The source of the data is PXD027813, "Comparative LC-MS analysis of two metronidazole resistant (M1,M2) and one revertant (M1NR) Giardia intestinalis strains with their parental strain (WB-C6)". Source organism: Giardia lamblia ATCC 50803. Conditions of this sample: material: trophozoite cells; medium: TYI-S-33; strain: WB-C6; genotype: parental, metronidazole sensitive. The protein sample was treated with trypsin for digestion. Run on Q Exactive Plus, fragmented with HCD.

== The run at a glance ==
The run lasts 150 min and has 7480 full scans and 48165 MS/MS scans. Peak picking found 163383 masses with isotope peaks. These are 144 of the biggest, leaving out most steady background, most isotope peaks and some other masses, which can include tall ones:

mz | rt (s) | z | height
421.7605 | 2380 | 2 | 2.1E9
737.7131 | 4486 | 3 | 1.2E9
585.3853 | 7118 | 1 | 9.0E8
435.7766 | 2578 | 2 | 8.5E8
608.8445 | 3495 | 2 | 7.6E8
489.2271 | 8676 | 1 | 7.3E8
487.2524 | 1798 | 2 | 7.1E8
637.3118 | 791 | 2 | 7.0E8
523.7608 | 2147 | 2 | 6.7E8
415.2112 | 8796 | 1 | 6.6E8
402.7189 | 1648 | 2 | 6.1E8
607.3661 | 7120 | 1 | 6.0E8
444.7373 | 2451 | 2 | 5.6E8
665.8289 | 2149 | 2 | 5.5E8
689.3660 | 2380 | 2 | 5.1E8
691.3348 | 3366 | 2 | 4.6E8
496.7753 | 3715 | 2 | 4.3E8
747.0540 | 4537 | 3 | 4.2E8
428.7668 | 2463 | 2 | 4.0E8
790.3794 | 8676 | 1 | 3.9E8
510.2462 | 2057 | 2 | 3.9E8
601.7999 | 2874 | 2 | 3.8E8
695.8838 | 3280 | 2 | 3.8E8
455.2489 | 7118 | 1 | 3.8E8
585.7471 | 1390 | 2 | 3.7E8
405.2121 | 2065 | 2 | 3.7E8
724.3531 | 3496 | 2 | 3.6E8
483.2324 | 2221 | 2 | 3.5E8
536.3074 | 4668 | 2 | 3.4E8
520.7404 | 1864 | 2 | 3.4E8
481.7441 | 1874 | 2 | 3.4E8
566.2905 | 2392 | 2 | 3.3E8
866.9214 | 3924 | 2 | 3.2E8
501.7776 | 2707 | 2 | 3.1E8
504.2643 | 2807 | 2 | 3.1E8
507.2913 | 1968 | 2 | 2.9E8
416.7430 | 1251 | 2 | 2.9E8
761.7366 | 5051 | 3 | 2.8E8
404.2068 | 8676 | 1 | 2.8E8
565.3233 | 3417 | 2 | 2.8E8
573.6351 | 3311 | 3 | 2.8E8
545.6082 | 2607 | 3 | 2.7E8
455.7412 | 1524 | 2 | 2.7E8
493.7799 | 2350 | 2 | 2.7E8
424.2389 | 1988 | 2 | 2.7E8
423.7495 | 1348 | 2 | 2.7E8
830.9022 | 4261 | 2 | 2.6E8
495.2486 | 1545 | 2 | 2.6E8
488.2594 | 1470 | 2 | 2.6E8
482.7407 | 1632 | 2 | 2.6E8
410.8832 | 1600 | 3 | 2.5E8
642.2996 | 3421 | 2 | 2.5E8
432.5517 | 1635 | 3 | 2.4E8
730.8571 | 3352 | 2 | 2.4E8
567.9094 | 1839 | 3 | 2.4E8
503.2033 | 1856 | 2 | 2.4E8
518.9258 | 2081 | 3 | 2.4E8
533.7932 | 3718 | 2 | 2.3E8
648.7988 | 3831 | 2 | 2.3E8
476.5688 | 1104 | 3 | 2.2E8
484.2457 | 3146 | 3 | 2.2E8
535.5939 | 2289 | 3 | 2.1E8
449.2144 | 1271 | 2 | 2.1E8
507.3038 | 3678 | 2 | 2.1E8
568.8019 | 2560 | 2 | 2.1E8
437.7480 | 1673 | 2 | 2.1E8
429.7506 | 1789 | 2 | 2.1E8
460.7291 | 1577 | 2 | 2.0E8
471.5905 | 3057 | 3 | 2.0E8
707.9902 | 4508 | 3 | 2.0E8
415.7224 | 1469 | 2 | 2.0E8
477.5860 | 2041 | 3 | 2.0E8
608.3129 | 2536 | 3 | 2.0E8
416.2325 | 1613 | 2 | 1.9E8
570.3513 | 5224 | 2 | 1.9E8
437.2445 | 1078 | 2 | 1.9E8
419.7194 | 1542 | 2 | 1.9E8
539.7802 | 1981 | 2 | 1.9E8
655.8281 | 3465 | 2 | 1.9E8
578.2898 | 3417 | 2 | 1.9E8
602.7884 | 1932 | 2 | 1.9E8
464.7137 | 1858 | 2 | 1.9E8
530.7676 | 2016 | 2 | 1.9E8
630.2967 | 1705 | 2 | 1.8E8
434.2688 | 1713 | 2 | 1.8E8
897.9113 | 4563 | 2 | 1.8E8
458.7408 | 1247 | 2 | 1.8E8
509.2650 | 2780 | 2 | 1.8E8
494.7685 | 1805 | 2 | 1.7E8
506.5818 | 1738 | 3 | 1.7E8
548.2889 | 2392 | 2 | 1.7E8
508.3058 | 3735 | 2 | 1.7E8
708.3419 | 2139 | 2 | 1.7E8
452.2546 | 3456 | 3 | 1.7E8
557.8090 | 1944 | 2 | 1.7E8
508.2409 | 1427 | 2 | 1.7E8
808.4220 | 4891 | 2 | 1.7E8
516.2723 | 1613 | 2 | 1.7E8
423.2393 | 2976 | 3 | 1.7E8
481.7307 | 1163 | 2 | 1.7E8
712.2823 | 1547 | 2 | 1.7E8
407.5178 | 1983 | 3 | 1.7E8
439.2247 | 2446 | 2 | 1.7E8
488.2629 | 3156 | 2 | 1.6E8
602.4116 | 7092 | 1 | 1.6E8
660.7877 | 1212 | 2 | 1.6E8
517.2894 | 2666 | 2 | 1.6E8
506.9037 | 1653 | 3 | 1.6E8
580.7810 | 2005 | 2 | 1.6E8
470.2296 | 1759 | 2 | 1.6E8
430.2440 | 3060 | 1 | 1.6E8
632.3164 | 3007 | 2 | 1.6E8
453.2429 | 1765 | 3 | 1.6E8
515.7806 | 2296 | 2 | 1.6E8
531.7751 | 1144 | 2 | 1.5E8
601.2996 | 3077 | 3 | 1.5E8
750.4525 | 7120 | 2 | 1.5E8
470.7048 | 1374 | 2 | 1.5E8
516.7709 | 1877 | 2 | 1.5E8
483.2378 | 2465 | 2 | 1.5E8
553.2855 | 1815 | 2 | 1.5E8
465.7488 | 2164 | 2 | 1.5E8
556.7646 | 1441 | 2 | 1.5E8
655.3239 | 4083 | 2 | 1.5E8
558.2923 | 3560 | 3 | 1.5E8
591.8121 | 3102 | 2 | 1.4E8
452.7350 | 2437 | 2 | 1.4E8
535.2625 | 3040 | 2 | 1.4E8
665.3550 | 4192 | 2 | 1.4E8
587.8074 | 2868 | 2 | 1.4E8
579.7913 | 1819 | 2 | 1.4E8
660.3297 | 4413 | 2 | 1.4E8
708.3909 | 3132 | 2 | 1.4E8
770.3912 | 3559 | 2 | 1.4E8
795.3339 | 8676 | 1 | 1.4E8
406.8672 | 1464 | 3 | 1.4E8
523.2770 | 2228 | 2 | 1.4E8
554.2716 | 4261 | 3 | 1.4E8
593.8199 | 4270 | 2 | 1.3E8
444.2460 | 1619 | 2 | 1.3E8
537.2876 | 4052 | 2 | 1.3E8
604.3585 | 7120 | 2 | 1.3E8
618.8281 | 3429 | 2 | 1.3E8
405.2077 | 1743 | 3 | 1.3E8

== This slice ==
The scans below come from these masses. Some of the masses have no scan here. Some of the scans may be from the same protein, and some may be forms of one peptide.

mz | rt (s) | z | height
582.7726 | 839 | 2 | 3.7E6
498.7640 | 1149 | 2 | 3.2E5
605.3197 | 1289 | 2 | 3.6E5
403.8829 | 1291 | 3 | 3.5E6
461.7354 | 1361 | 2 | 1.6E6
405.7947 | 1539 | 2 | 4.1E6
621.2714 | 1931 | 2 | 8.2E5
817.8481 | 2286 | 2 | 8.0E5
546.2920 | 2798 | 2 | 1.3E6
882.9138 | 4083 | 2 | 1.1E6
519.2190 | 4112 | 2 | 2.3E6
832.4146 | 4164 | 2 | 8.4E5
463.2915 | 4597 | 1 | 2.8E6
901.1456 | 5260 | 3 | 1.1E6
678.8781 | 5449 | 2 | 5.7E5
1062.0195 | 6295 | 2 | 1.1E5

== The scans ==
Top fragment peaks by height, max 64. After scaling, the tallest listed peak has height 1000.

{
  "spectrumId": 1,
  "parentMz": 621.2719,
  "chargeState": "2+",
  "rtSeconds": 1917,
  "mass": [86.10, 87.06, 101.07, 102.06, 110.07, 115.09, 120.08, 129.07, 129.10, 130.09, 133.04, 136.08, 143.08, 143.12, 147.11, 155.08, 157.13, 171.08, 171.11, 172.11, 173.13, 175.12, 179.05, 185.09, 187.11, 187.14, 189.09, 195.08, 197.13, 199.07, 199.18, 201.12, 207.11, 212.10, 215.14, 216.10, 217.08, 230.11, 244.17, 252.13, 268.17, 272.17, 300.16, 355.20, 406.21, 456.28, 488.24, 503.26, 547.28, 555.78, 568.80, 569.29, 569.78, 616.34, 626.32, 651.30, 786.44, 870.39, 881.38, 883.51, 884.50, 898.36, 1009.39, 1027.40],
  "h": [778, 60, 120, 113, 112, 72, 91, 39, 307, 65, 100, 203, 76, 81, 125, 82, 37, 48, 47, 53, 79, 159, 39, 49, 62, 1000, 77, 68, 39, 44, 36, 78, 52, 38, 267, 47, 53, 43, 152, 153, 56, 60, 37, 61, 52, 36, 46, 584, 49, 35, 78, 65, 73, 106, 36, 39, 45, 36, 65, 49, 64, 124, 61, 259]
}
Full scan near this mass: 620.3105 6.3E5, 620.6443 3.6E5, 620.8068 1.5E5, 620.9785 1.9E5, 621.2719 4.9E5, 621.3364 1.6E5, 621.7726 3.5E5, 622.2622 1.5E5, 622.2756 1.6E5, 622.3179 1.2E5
Call: TIESC[Carbamidomethyl]YDEPK
How sure: secure, 99%
Ions assigned: 187.14 a2+; 86.10 immonium L/I; 129.10 y1-H2O+; 215.14 b2+; 1027.40 y8+; 136.08 immonium Y; 244.17 y2+; 147.11 y1+; 898.36 y7+; 102.06 immonium E; 133.04 immonium C(cam); 189.09 internal-ES-CO; 130.09 y1-NH3+; 1009.39 y8-H2O+; 355.20 y3-H2O+; 217.08 internal-ES; 488.24 y4+; 199.07 internal-ES-H2O; 197.13 b2-H2O+; 651.30 y5+

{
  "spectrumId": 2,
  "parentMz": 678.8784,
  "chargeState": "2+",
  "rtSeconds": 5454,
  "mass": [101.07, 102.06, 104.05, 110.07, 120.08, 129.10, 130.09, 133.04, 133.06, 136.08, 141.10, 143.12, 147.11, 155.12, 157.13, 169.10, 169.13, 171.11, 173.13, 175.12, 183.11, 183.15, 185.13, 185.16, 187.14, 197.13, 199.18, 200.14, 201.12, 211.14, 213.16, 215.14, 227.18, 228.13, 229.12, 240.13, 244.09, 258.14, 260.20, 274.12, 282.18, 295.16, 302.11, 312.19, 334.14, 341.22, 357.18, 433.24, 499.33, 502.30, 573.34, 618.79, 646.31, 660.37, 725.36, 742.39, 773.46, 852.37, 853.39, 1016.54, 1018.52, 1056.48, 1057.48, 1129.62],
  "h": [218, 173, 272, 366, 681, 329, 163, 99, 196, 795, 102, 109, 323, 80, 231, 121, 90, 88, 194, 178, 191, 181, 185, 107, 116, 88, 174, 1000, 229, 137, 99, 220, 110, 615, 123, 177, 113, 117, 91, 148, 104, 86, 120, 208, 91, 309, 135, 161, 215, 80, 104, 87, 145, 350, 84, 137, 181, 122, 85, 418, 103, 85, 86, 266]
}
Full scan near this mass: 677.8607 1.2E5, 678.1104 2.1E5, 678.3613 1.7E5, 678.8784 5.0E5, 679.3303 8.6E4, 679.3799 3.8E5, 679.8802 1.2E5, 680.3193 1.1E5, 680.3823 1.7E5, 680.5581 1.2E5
Call: NLLDQLSANLQK
How sure: secure, 99%
Ions assigned: 200.14 a2+; 228.13 b2+; 1016.54 y9+; 660.37 y6+; 129.10 y1-H2O+; 147.11 y1+; 341.22 b3+; 1129.62 y10+; 101.07 immonium Q; 773.46 y7+; 130.09 y1-NH3+; 357.18 internal-LDQ; 258.14 y2-NH3+; 573.34 y5+; 502.30 y4+

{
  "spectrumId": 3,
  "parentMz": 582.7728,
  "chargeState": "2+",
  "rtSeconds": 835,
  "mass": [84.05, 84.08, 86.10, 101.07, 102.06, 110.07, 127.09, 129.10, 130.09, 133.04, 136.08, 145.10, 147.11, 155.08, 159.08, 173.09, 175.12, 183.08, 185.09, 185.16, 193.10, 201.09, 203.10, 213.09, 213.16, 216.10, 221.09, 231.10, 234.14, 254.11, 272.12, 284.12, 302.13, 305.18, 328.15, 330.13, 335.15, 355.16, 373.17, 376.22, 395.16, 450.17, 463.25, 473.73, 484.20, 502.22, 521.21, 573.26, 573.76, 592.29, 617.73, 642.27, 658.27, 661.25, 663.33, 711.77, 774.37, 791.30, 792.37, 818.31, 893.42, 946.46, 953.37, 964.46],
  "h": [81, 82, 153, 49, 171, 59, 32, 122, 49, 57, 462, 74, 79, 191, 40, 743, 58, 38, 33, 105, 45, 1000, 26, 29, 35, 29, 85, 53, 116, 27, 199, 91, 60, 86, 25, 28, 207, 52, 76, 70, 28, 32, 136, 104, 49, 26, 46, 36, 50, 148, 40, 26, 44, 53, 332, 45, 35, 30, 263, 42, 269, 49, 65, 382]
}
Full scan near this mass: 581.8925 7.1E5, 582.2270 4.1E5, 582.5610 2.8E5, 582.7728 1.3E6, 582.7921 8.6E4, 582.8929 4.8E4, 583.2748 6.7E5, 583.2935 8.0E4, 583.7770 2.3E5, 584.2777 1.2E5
Call: AEATEAESAASK
How sure: secure, 99%
Ions assigned: 201.09 b2+; 173.09 a2+; 964.46 y10+; 663.33 y7+; 893.42 y9+; 792.37 y8+; 272.12 b3+; 102.06 immonium E; 592.29 y6+; 463.25 y5+; 129.10 y1-H2O+; 234.14 y2+; 473.73 y10-H2O++; 284.12 internal-EAT-H2O; 305.18 y3+; 84.08 immonium K-NH3; 84.05 immonium E-H2O; 147.11 y1+; 373.17 b4+; 376.22 y4+; 302.13 internal-EAT; 231.10 internal-TE; 355.16 b4-H2O+; 573.76 precursor-H2O++; 484.20 b5-H2O+; 130.09 y1-NH3+; 159.08 internal-SA; 183.08 b2-H2O+; 774.37 y8-H2O+; 213.09 internal-TE-H2O; 330.13 internal-EAE; 254.11 b3-H2O+; 502.22 b5+; 203.10 internal-TE-CO

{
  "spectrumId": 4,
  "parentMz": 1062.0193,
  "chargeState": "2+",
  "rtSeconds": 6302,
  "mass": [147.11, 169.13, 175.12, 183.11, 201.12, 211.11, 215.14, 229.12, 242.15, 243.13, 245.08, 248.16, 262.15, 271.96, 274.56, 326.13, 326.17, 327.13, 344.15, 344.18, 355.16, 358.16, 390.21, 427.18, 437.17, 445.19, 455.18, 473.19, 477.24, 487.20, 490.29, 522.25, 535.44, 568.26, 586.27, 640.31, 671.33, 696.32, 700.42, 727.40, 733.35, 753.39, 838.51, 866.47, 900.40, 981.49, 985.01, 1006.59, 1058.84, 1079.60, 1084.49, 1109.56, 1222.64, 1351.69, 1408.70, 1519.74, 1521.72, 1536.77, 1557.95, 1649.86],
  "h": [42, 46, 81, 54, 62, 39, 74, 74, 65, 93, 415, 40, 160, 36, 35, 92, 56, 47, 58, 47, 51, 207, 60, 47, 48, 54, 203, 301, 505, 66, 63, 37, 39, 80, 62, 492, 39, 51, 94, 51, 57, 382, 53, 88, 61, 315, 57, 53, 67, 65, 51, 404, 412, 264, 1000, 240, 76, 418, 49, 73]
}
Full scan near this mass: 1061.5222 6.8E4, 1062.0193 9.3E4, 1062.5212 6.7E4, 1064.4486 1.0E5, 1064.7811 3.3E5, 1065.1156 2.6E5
Call: EVDELQGELQDILYSQSR as its M+1 isotope
How sure: secure, 99%
Ions assigned: 1408.70 y12+; 477.24 y4+; 640.31 y5+; 1536.77 y13+; 245.08 internal-DE; 1222.64 y10+; 1109.56 y9+; 753.39 y6+; 981.49 y8+; 473.19 b4+; 1351.69 y11+; 1519.74 y13-NH3+; 358.16 internal-DEL; 455.18 b4-H2O+; 262.15 y2+; 243.13 internal-EL; 326.13 b3-H2O+; 866.47 y7+; 175.12 y1+; 568.26 b5-H2O+; 215.14 internal-EL-CO; 229.12 b2+; 1649.86 y14+; 242.15 internal-LQ; 586.27 b5+; 201.12 a2+; 900.40 b8+; 390.21 y3+; 344.15 b3+; 445.19 a4+; 696.32 b6-H2O+; 211.11 b2-H2O+

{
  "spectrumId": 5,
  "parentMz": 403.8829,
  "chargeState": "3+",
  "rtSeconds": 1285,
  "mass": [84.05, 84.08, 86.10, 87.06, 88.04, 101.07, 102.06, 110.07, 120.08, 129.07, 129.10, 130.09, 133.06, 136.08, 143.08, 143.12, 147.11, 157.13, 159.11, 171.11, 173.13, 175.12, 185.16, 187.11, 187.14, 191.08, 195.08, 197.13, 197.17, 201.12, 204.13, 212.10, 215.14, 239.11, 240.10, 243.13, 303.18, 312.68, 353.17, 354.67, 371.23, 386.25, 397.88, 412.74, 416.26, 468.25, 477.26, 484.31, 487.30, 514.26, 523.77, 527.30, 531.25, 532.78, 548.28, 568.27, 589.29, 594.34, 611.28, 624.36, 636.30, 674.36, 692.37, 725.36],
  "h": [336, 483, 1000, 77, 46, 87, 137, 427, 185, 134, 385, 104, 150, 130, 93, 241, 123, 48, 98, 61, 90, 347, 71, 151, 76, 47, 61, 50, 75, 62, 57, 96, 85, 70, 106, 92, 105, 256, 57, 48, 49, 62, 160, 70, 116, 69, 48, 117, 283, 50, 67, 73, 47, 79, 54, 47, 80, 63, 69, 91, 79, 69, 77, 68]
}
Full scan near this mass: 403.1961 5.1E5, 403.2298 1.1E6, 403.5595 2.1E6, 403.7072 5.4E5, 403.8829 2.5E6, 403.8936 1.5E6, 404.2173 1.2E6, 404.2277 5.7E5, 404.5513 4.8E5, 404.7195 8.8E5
Call: QQESLHAIQR
How sure: secure, 99%
Ions assigned: 86.10 immonium L/I; 110.07 immonium H; 175.12 y1+; 84.05 immonium E-H2O; 487.30 y4+; 312.68 y5++; 397.88 precursor-H2O+++; 102.06 immonium E; 416.26 y3+; 240.10 b2-NH3+; 303.18 y2+; 624.36 y5+; 173.13 internal-SL-CO; 101.07 a1+; 532.78 y9-NH3++; 239.11 b2-H2O+; 412.74 y7++; 468.25 y8-H2O++; 201.12 internal-SL; 353.17 b6-H2O++; 477.26 y8++; 568.27 b5-H2O+
Likely also present: KIELPNETHK/3 at m/z 403.56, with 147.11 y1+; 371.23 b3+; 484.31 b4+; 514.26 y4+; 725.36 y6+

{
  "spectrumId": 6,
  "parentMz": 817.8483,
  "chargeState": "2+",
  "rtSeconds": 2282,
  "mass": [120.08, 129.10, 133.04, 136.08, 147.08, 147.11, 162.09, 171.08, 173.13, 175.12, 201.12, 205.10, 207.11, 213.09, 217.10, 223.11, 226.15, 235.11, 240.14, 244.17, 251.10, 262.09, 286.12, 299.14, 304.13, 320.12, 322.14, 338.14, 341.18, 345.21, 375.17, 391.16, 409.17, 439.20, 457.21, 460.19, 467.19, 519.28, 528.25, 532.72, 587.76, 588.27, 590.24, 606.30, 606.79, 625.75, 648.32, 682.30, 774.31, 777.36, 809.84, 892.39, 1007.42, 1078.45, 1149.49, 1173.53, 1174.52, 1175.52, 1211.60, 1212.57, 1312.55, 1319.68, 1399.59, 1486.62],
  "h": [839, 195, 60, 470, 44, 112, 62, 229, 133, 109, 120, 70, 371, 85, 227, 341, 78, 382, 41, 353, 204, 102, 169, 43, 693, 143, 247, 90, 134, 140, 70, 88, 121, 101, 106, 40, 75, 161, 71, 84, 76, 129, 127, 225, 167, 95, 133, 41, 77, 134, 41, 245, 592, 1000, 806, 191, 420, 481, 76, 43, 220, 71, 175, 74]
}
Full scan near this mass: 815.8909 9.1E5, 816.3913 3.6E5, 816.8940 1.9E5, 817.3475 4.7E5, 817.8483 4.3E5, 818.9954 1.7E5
Call: no peptide assigned

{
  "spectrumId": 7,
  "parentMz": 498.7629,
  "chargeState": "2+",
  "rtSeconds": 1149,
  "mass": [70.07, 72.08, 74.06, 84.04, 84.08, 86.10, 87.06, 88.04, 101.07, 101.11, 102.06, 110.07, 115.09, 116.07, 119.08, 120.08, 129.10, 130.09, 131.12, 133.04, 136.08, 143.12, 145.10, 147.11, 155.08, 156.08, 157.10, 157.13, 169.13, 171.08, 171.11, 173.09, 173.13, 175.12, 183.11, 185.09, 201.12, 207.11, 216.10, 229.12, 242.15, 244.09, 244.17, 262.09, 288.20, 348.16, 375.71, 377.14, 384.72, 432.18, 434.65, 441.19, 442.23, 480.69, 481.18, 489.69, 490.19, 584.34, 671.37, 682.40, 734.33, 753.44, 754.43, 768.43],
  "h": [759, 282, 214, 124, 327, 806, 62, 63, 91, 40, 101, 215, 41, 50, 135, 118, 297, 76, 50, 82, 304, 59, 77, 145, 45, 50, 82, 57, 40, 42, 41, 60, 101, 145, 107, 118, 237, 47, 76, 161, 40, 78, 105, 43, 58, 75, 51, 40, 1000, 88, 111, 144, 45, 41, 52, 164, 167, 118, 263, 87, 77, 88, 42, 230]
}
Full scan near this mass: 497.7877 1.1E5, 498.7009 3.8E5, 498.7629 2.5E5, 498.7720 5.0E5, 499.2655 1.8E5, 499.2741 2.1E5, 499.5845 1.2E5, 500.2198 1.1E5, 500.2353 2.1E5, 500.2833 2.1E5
Call: NEASAVHLR
How sure: probable, 95%
Ions assigned: 86.10 immonium L/I; 72.08 immonium V; 110.07 immonium H; 175.12 y1+; 84.04 immonium E-H2O; 102.06 immonium E; 753.44 y7+; 682.40 y6+; 244.09 b2+; 216.10 a2+; 87.06 a1+; 288.20 y2+

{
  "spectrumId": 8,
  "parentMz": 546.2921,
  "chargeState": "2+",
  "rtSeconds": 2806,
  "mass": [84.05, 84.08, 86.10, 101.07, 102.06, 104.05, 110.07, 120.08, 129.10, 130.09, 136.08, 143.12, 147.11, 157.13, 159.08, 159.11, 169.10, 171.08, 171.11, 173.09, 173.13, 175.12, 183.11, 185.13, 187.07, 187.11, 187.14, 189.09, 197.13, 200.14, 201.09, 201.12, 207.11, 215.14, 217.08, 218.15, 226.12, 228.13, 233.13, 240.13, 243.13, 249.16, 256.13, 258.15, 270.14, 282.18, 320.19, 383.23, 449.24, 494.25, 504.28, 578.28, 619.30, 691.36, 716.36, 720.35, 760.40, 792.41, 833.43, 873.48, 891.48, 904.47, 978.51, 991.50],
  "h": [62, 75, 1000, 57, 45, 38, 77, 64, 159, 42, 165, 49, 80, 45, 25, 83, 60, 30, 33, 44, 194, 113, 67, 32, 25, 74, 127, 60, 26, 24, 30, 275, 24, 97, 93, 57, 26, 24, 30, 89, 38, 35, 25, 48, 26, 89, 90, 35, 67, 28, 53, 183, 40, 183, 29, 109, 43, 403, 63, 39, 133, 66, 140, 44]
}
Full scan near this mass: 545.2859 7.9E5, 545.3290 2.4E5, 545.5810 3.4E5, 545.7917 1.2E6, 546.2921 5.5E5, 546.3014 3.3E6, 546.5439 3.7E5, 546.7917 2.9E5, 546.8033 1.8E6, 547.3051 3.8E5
Call: VSALTDSLER as its M+1 isotope
How sure: secure, 99%
Ions assigned: 86.10 immonium L/I; 175.12 y1+; 720.35 y6+; 240.13 b3-H2O+; 159.11 a2+; 187.11 b2+; 904.47 y8+; 833.43 y7+; 84.05 immonium E-H2O; 169.10 b2-H2O+; 504.28 y4+; 258.15 b3+; 102.06 immonium E; 991.50 y9+

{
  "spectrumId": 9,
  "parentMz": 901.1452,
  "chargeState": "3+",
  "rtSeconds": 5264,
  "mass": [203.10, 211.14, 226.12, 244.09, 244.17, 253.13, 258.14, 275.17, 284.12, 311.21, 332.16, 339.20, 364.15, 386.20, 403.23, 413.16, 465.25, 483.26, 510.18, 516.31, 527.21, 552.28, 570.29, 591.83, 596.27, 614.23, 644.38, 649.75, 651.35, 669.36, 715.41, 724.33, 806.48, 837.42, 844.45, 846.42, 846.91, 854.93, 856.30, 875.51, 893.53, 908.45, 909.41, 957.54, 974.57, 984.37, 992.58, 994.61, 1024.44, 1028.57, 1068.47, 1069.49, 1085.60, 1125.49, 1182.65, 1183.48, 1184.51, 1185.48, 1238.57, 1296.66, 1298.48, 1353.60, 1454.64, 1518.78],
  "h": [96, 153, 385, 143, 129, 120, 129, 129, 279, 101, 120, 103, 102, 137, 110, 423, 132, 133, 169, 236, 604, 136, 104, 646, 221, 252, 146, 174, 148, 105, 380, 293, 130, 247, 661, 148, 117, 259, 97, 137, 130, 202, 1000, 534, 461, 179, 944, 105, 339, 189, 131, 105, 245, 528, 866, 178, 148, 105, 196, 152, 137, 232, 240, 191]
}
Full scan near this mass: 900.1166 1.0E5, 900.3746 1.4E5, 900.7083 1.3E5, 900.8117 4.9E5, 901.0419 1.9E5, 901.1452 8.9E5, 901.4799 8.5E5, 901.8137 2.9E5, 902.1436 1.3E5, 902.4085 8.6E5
Call: LPIPQGTVSVPGEENPGAIEAQLQQK as its M+1 isotope
How sure: secure, 99%
Ions assigned: 992.58 b10+; 1182.65 y11+; 844.45 y7+; 591.83 y11++; 527.21 internal-PGEEN; 957.54 y8+; 974.57 b10-H2O+; 413.16 internal-PGEE; 226.12 internal-PQ; 715.41 y6+; 284.12 internal-PGE; 854.93 y16++; 1085.60 y10+; 516.31 y4+; 1518.78 b15+; 1028.57 y9+; 211.14 b2+; 846.42 y16-NH3++; 644.38 y5+; 244.09 internal-EN; 386.20 y3-NH3+; 483.26 internal-PQGTV; 806.48 b8+; 275.17 y2+; 258.14 y2-NH3+; 403.23 y3+; 570.29 internal-PQGTVS; 339.20 internal-IPQ

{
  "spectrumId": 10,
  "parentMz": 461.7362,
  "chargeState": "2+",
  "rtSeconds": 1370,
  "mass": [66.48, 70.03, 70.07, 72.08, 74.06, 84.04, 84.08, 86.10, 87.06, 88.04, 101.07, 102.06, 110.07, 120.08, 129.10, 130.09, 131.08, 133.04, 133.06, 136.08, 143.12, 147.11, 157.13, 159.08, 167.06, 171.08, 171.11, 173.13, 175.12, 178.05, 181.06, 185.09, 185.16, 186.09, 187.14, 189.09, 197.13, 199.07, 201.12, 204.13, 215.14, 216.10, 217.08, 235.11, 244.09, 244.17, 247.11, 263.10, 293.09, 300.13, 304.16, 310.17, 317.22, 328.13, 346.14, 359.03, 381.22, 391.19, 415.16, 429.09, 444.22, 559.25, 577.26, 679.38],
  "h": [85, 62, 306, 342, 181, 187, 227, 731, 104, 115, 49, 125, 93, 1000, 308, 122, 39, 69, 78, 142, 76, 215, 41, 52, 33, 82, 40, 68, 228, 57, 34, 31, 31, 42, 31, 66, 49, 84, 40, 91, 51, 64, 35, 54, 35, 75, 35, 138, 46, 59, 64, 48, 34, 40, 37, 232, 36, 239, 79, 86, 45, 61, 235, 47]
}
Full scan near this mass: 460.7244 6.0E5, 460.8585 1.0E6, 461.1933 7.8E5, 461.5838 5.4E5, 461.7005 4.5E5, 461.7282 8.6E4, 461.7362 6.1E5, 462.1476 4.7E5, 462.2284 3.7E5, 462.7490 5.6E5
Call: NEANIAYK
How sure: probable, 95%
Ions assigned: 86.10 immonium L/I; 129.10 y1-H2O+; 84.08 immonium K-NH3; 147.11 y1+; 84.04 immonium E-H2O; 136.08 immonium Y; 102.06 immonium E; 130.09 y1-NH3+; 87.06 a1+; 216.10 a2+; 310.17 y2+; 679.38 y6+; 381.22 y3+; 244.09 b2+

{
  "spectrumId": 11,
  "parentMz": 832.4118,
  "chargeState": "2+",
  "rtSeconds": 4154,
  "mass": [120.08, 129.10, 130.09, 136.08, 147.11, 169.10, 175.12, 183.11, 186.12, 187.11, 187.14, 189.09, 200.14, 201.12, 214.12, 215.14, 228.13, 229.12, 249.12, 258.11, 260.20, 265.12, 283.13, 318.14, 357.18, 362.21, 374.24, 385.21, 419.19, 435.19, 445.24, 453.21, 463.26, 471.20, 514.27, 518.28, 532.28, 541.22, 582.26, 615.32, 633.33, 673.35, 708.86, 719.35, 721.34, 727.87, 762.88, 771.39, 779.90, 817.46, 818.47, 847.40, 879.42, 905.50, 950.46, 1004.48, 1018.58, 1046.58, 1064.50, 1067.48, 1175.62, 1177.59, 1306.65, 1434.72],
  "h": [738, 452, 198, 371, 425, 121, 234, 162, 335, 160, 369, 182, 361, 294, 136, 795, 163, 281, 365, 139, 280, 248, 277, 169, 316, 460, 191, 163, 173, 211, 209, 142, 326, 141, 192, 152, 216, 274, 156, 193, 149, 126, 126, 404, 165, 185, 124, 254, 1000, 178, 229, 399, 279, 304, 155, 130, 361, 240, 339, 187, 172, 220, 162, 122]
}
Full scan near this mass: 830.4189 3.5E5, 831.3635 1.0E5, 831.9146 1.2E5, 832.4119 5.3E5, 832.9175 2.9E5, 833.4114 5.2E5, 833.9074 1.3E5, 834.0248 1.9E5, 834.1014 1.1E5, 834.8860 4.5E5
Call: VEQMETQSLVEEIK as its M+1 isotope
How sure: probable, 90%
Ions assigned: 129.10 y1-H2O+; 147.11 y1+; 357.18 b3+; 201.12 a2+; 229.12 b2+; 260.20 y2+; 1046.58 y9+; 818.47 y7+ isotope; 130.09 y1-NH3+; 817.46 y7+; 1175.62 y10+; 1306.65 y11+; 518.28 y4+; 708.86 y12-H2O++; 1434.72 y12+

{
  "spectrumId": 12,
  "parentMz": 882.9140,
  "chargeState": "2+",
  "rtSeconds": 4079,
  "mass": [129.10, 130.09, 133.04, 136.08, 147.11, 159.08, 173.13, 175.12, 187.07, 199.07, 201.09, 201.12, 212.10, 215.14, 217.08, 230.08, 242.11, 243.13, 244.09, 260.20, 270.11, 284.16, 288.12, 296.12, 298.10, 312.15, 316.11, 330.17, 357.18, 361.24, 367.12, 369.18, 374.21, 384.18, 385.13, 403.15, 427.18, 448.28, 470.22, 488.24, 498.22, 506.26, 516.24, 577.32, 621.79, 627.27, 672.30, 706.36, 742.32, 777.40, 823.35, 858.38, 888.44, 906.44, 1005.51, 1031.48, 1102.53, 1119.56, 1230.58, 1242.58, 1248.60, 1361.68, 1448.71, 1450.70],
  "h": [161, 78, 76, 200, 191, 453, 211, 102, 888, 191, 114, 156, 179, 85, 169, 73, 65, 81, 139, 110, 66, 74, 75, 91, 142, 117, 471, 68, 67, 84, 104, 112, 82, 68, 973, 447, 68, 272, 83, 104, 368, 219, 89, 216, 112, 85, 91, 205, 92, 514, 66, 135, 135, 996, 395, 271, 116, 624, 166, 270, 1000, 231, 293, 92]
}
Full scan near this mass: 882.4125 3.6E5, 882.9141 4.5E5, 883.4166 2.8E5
Call: DAESIENVEAEESTLK as its M+1 isotope
How sure: secure, 99%
Ions assigned: 1248.60 y11+; 906.44 y8+; 385.13 b4-H2O+; 187.07 b2+; 1119.56 y10+; 777.40 y7+; 316.11 b3+; 159.08 a2+; 403.15 b4+; 1005.51 y9+; 498.22 b5-H2O+; 1448.71 y13+; 448.28 y4+; 1361.68 y12+; 577.32 y5+; 173.13 internal-SI-CO; 706.36 y6+; 199.07 internal-ES-H2O; 147.11 y1+; 217.08 internal-ES; 1230.58 y11-H2O+; 129.10 y1-H2O+; 201.12 internal-SI; 298.10 b3-H2O+; 244.09 internal-EN; 858.38 b8+; 888.44 y8-H2O+; 312.15 internal-ESI-H2O; 1102.53 y10-NH3+; 201.09 internal-AE; 260.20 y2+; 627.27 b6-H2O+; 215.14 internal-TL; 361.24 y3+; 243.13 internal-IE; 130.09 y1-NH3+; 288.12 a3+; 330.17 internal-ESI; 357.18 internal-IEN

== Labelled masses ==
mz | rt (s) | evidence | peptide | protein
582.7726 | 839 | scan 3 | AEATEAESAASK | GL50803_009750
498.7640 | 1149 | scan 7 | NEASAVHLR | GL50803_009750
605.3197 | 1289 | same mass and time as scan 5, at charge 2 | QQESLHAIQR | GL50803_009750
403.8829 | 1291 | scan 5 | QQESLHAIQR | GL50803_009750
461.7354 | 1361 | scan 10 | NEANIAYK | GL50803_009750
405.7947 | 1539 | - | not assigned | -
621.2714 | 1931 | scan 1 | TIESC[Carbamidomethyl]YDEPK | GL50803_009750
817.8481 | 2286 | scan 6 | not assigned | -
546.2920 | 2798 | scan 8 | VSALTDSLER as its M+1 isotope | GL50803_009750
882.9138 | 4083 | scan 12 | DAESIENVEAEESTLK as its M+1 isotope | GL50803_009750
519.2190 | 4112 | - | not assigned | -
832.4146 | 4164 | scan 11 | VEQMETQSLVEEIK as its M+1 isotope | GL50803_009750
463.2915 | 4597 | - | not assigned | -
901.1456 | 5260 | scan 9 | LPIPQGTVSVPGEENPGAIEAQLQQK as its M+1 isotope | GL50803_009750
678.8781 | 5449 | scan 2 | NLLDQLSANLQK | GL50803_009750
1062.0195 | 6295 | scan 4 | EVDELQGELQDILYSQSR as its M+1 isotope | GL50803_009750

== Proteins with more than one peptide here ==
- Scans 1, 2, 3, 4, 5, 7, 8, 9, 10, 11 and 12: 11 peptides of Intraflagellar transport protein 74/72 (GL50803_009750, A8BE61). These scans cover residues 102-129, 141-152, 155-162, 174-182, 314-327, 397-422, 447-456, 463-478, 520-531 and 543-552 of its 569 residues.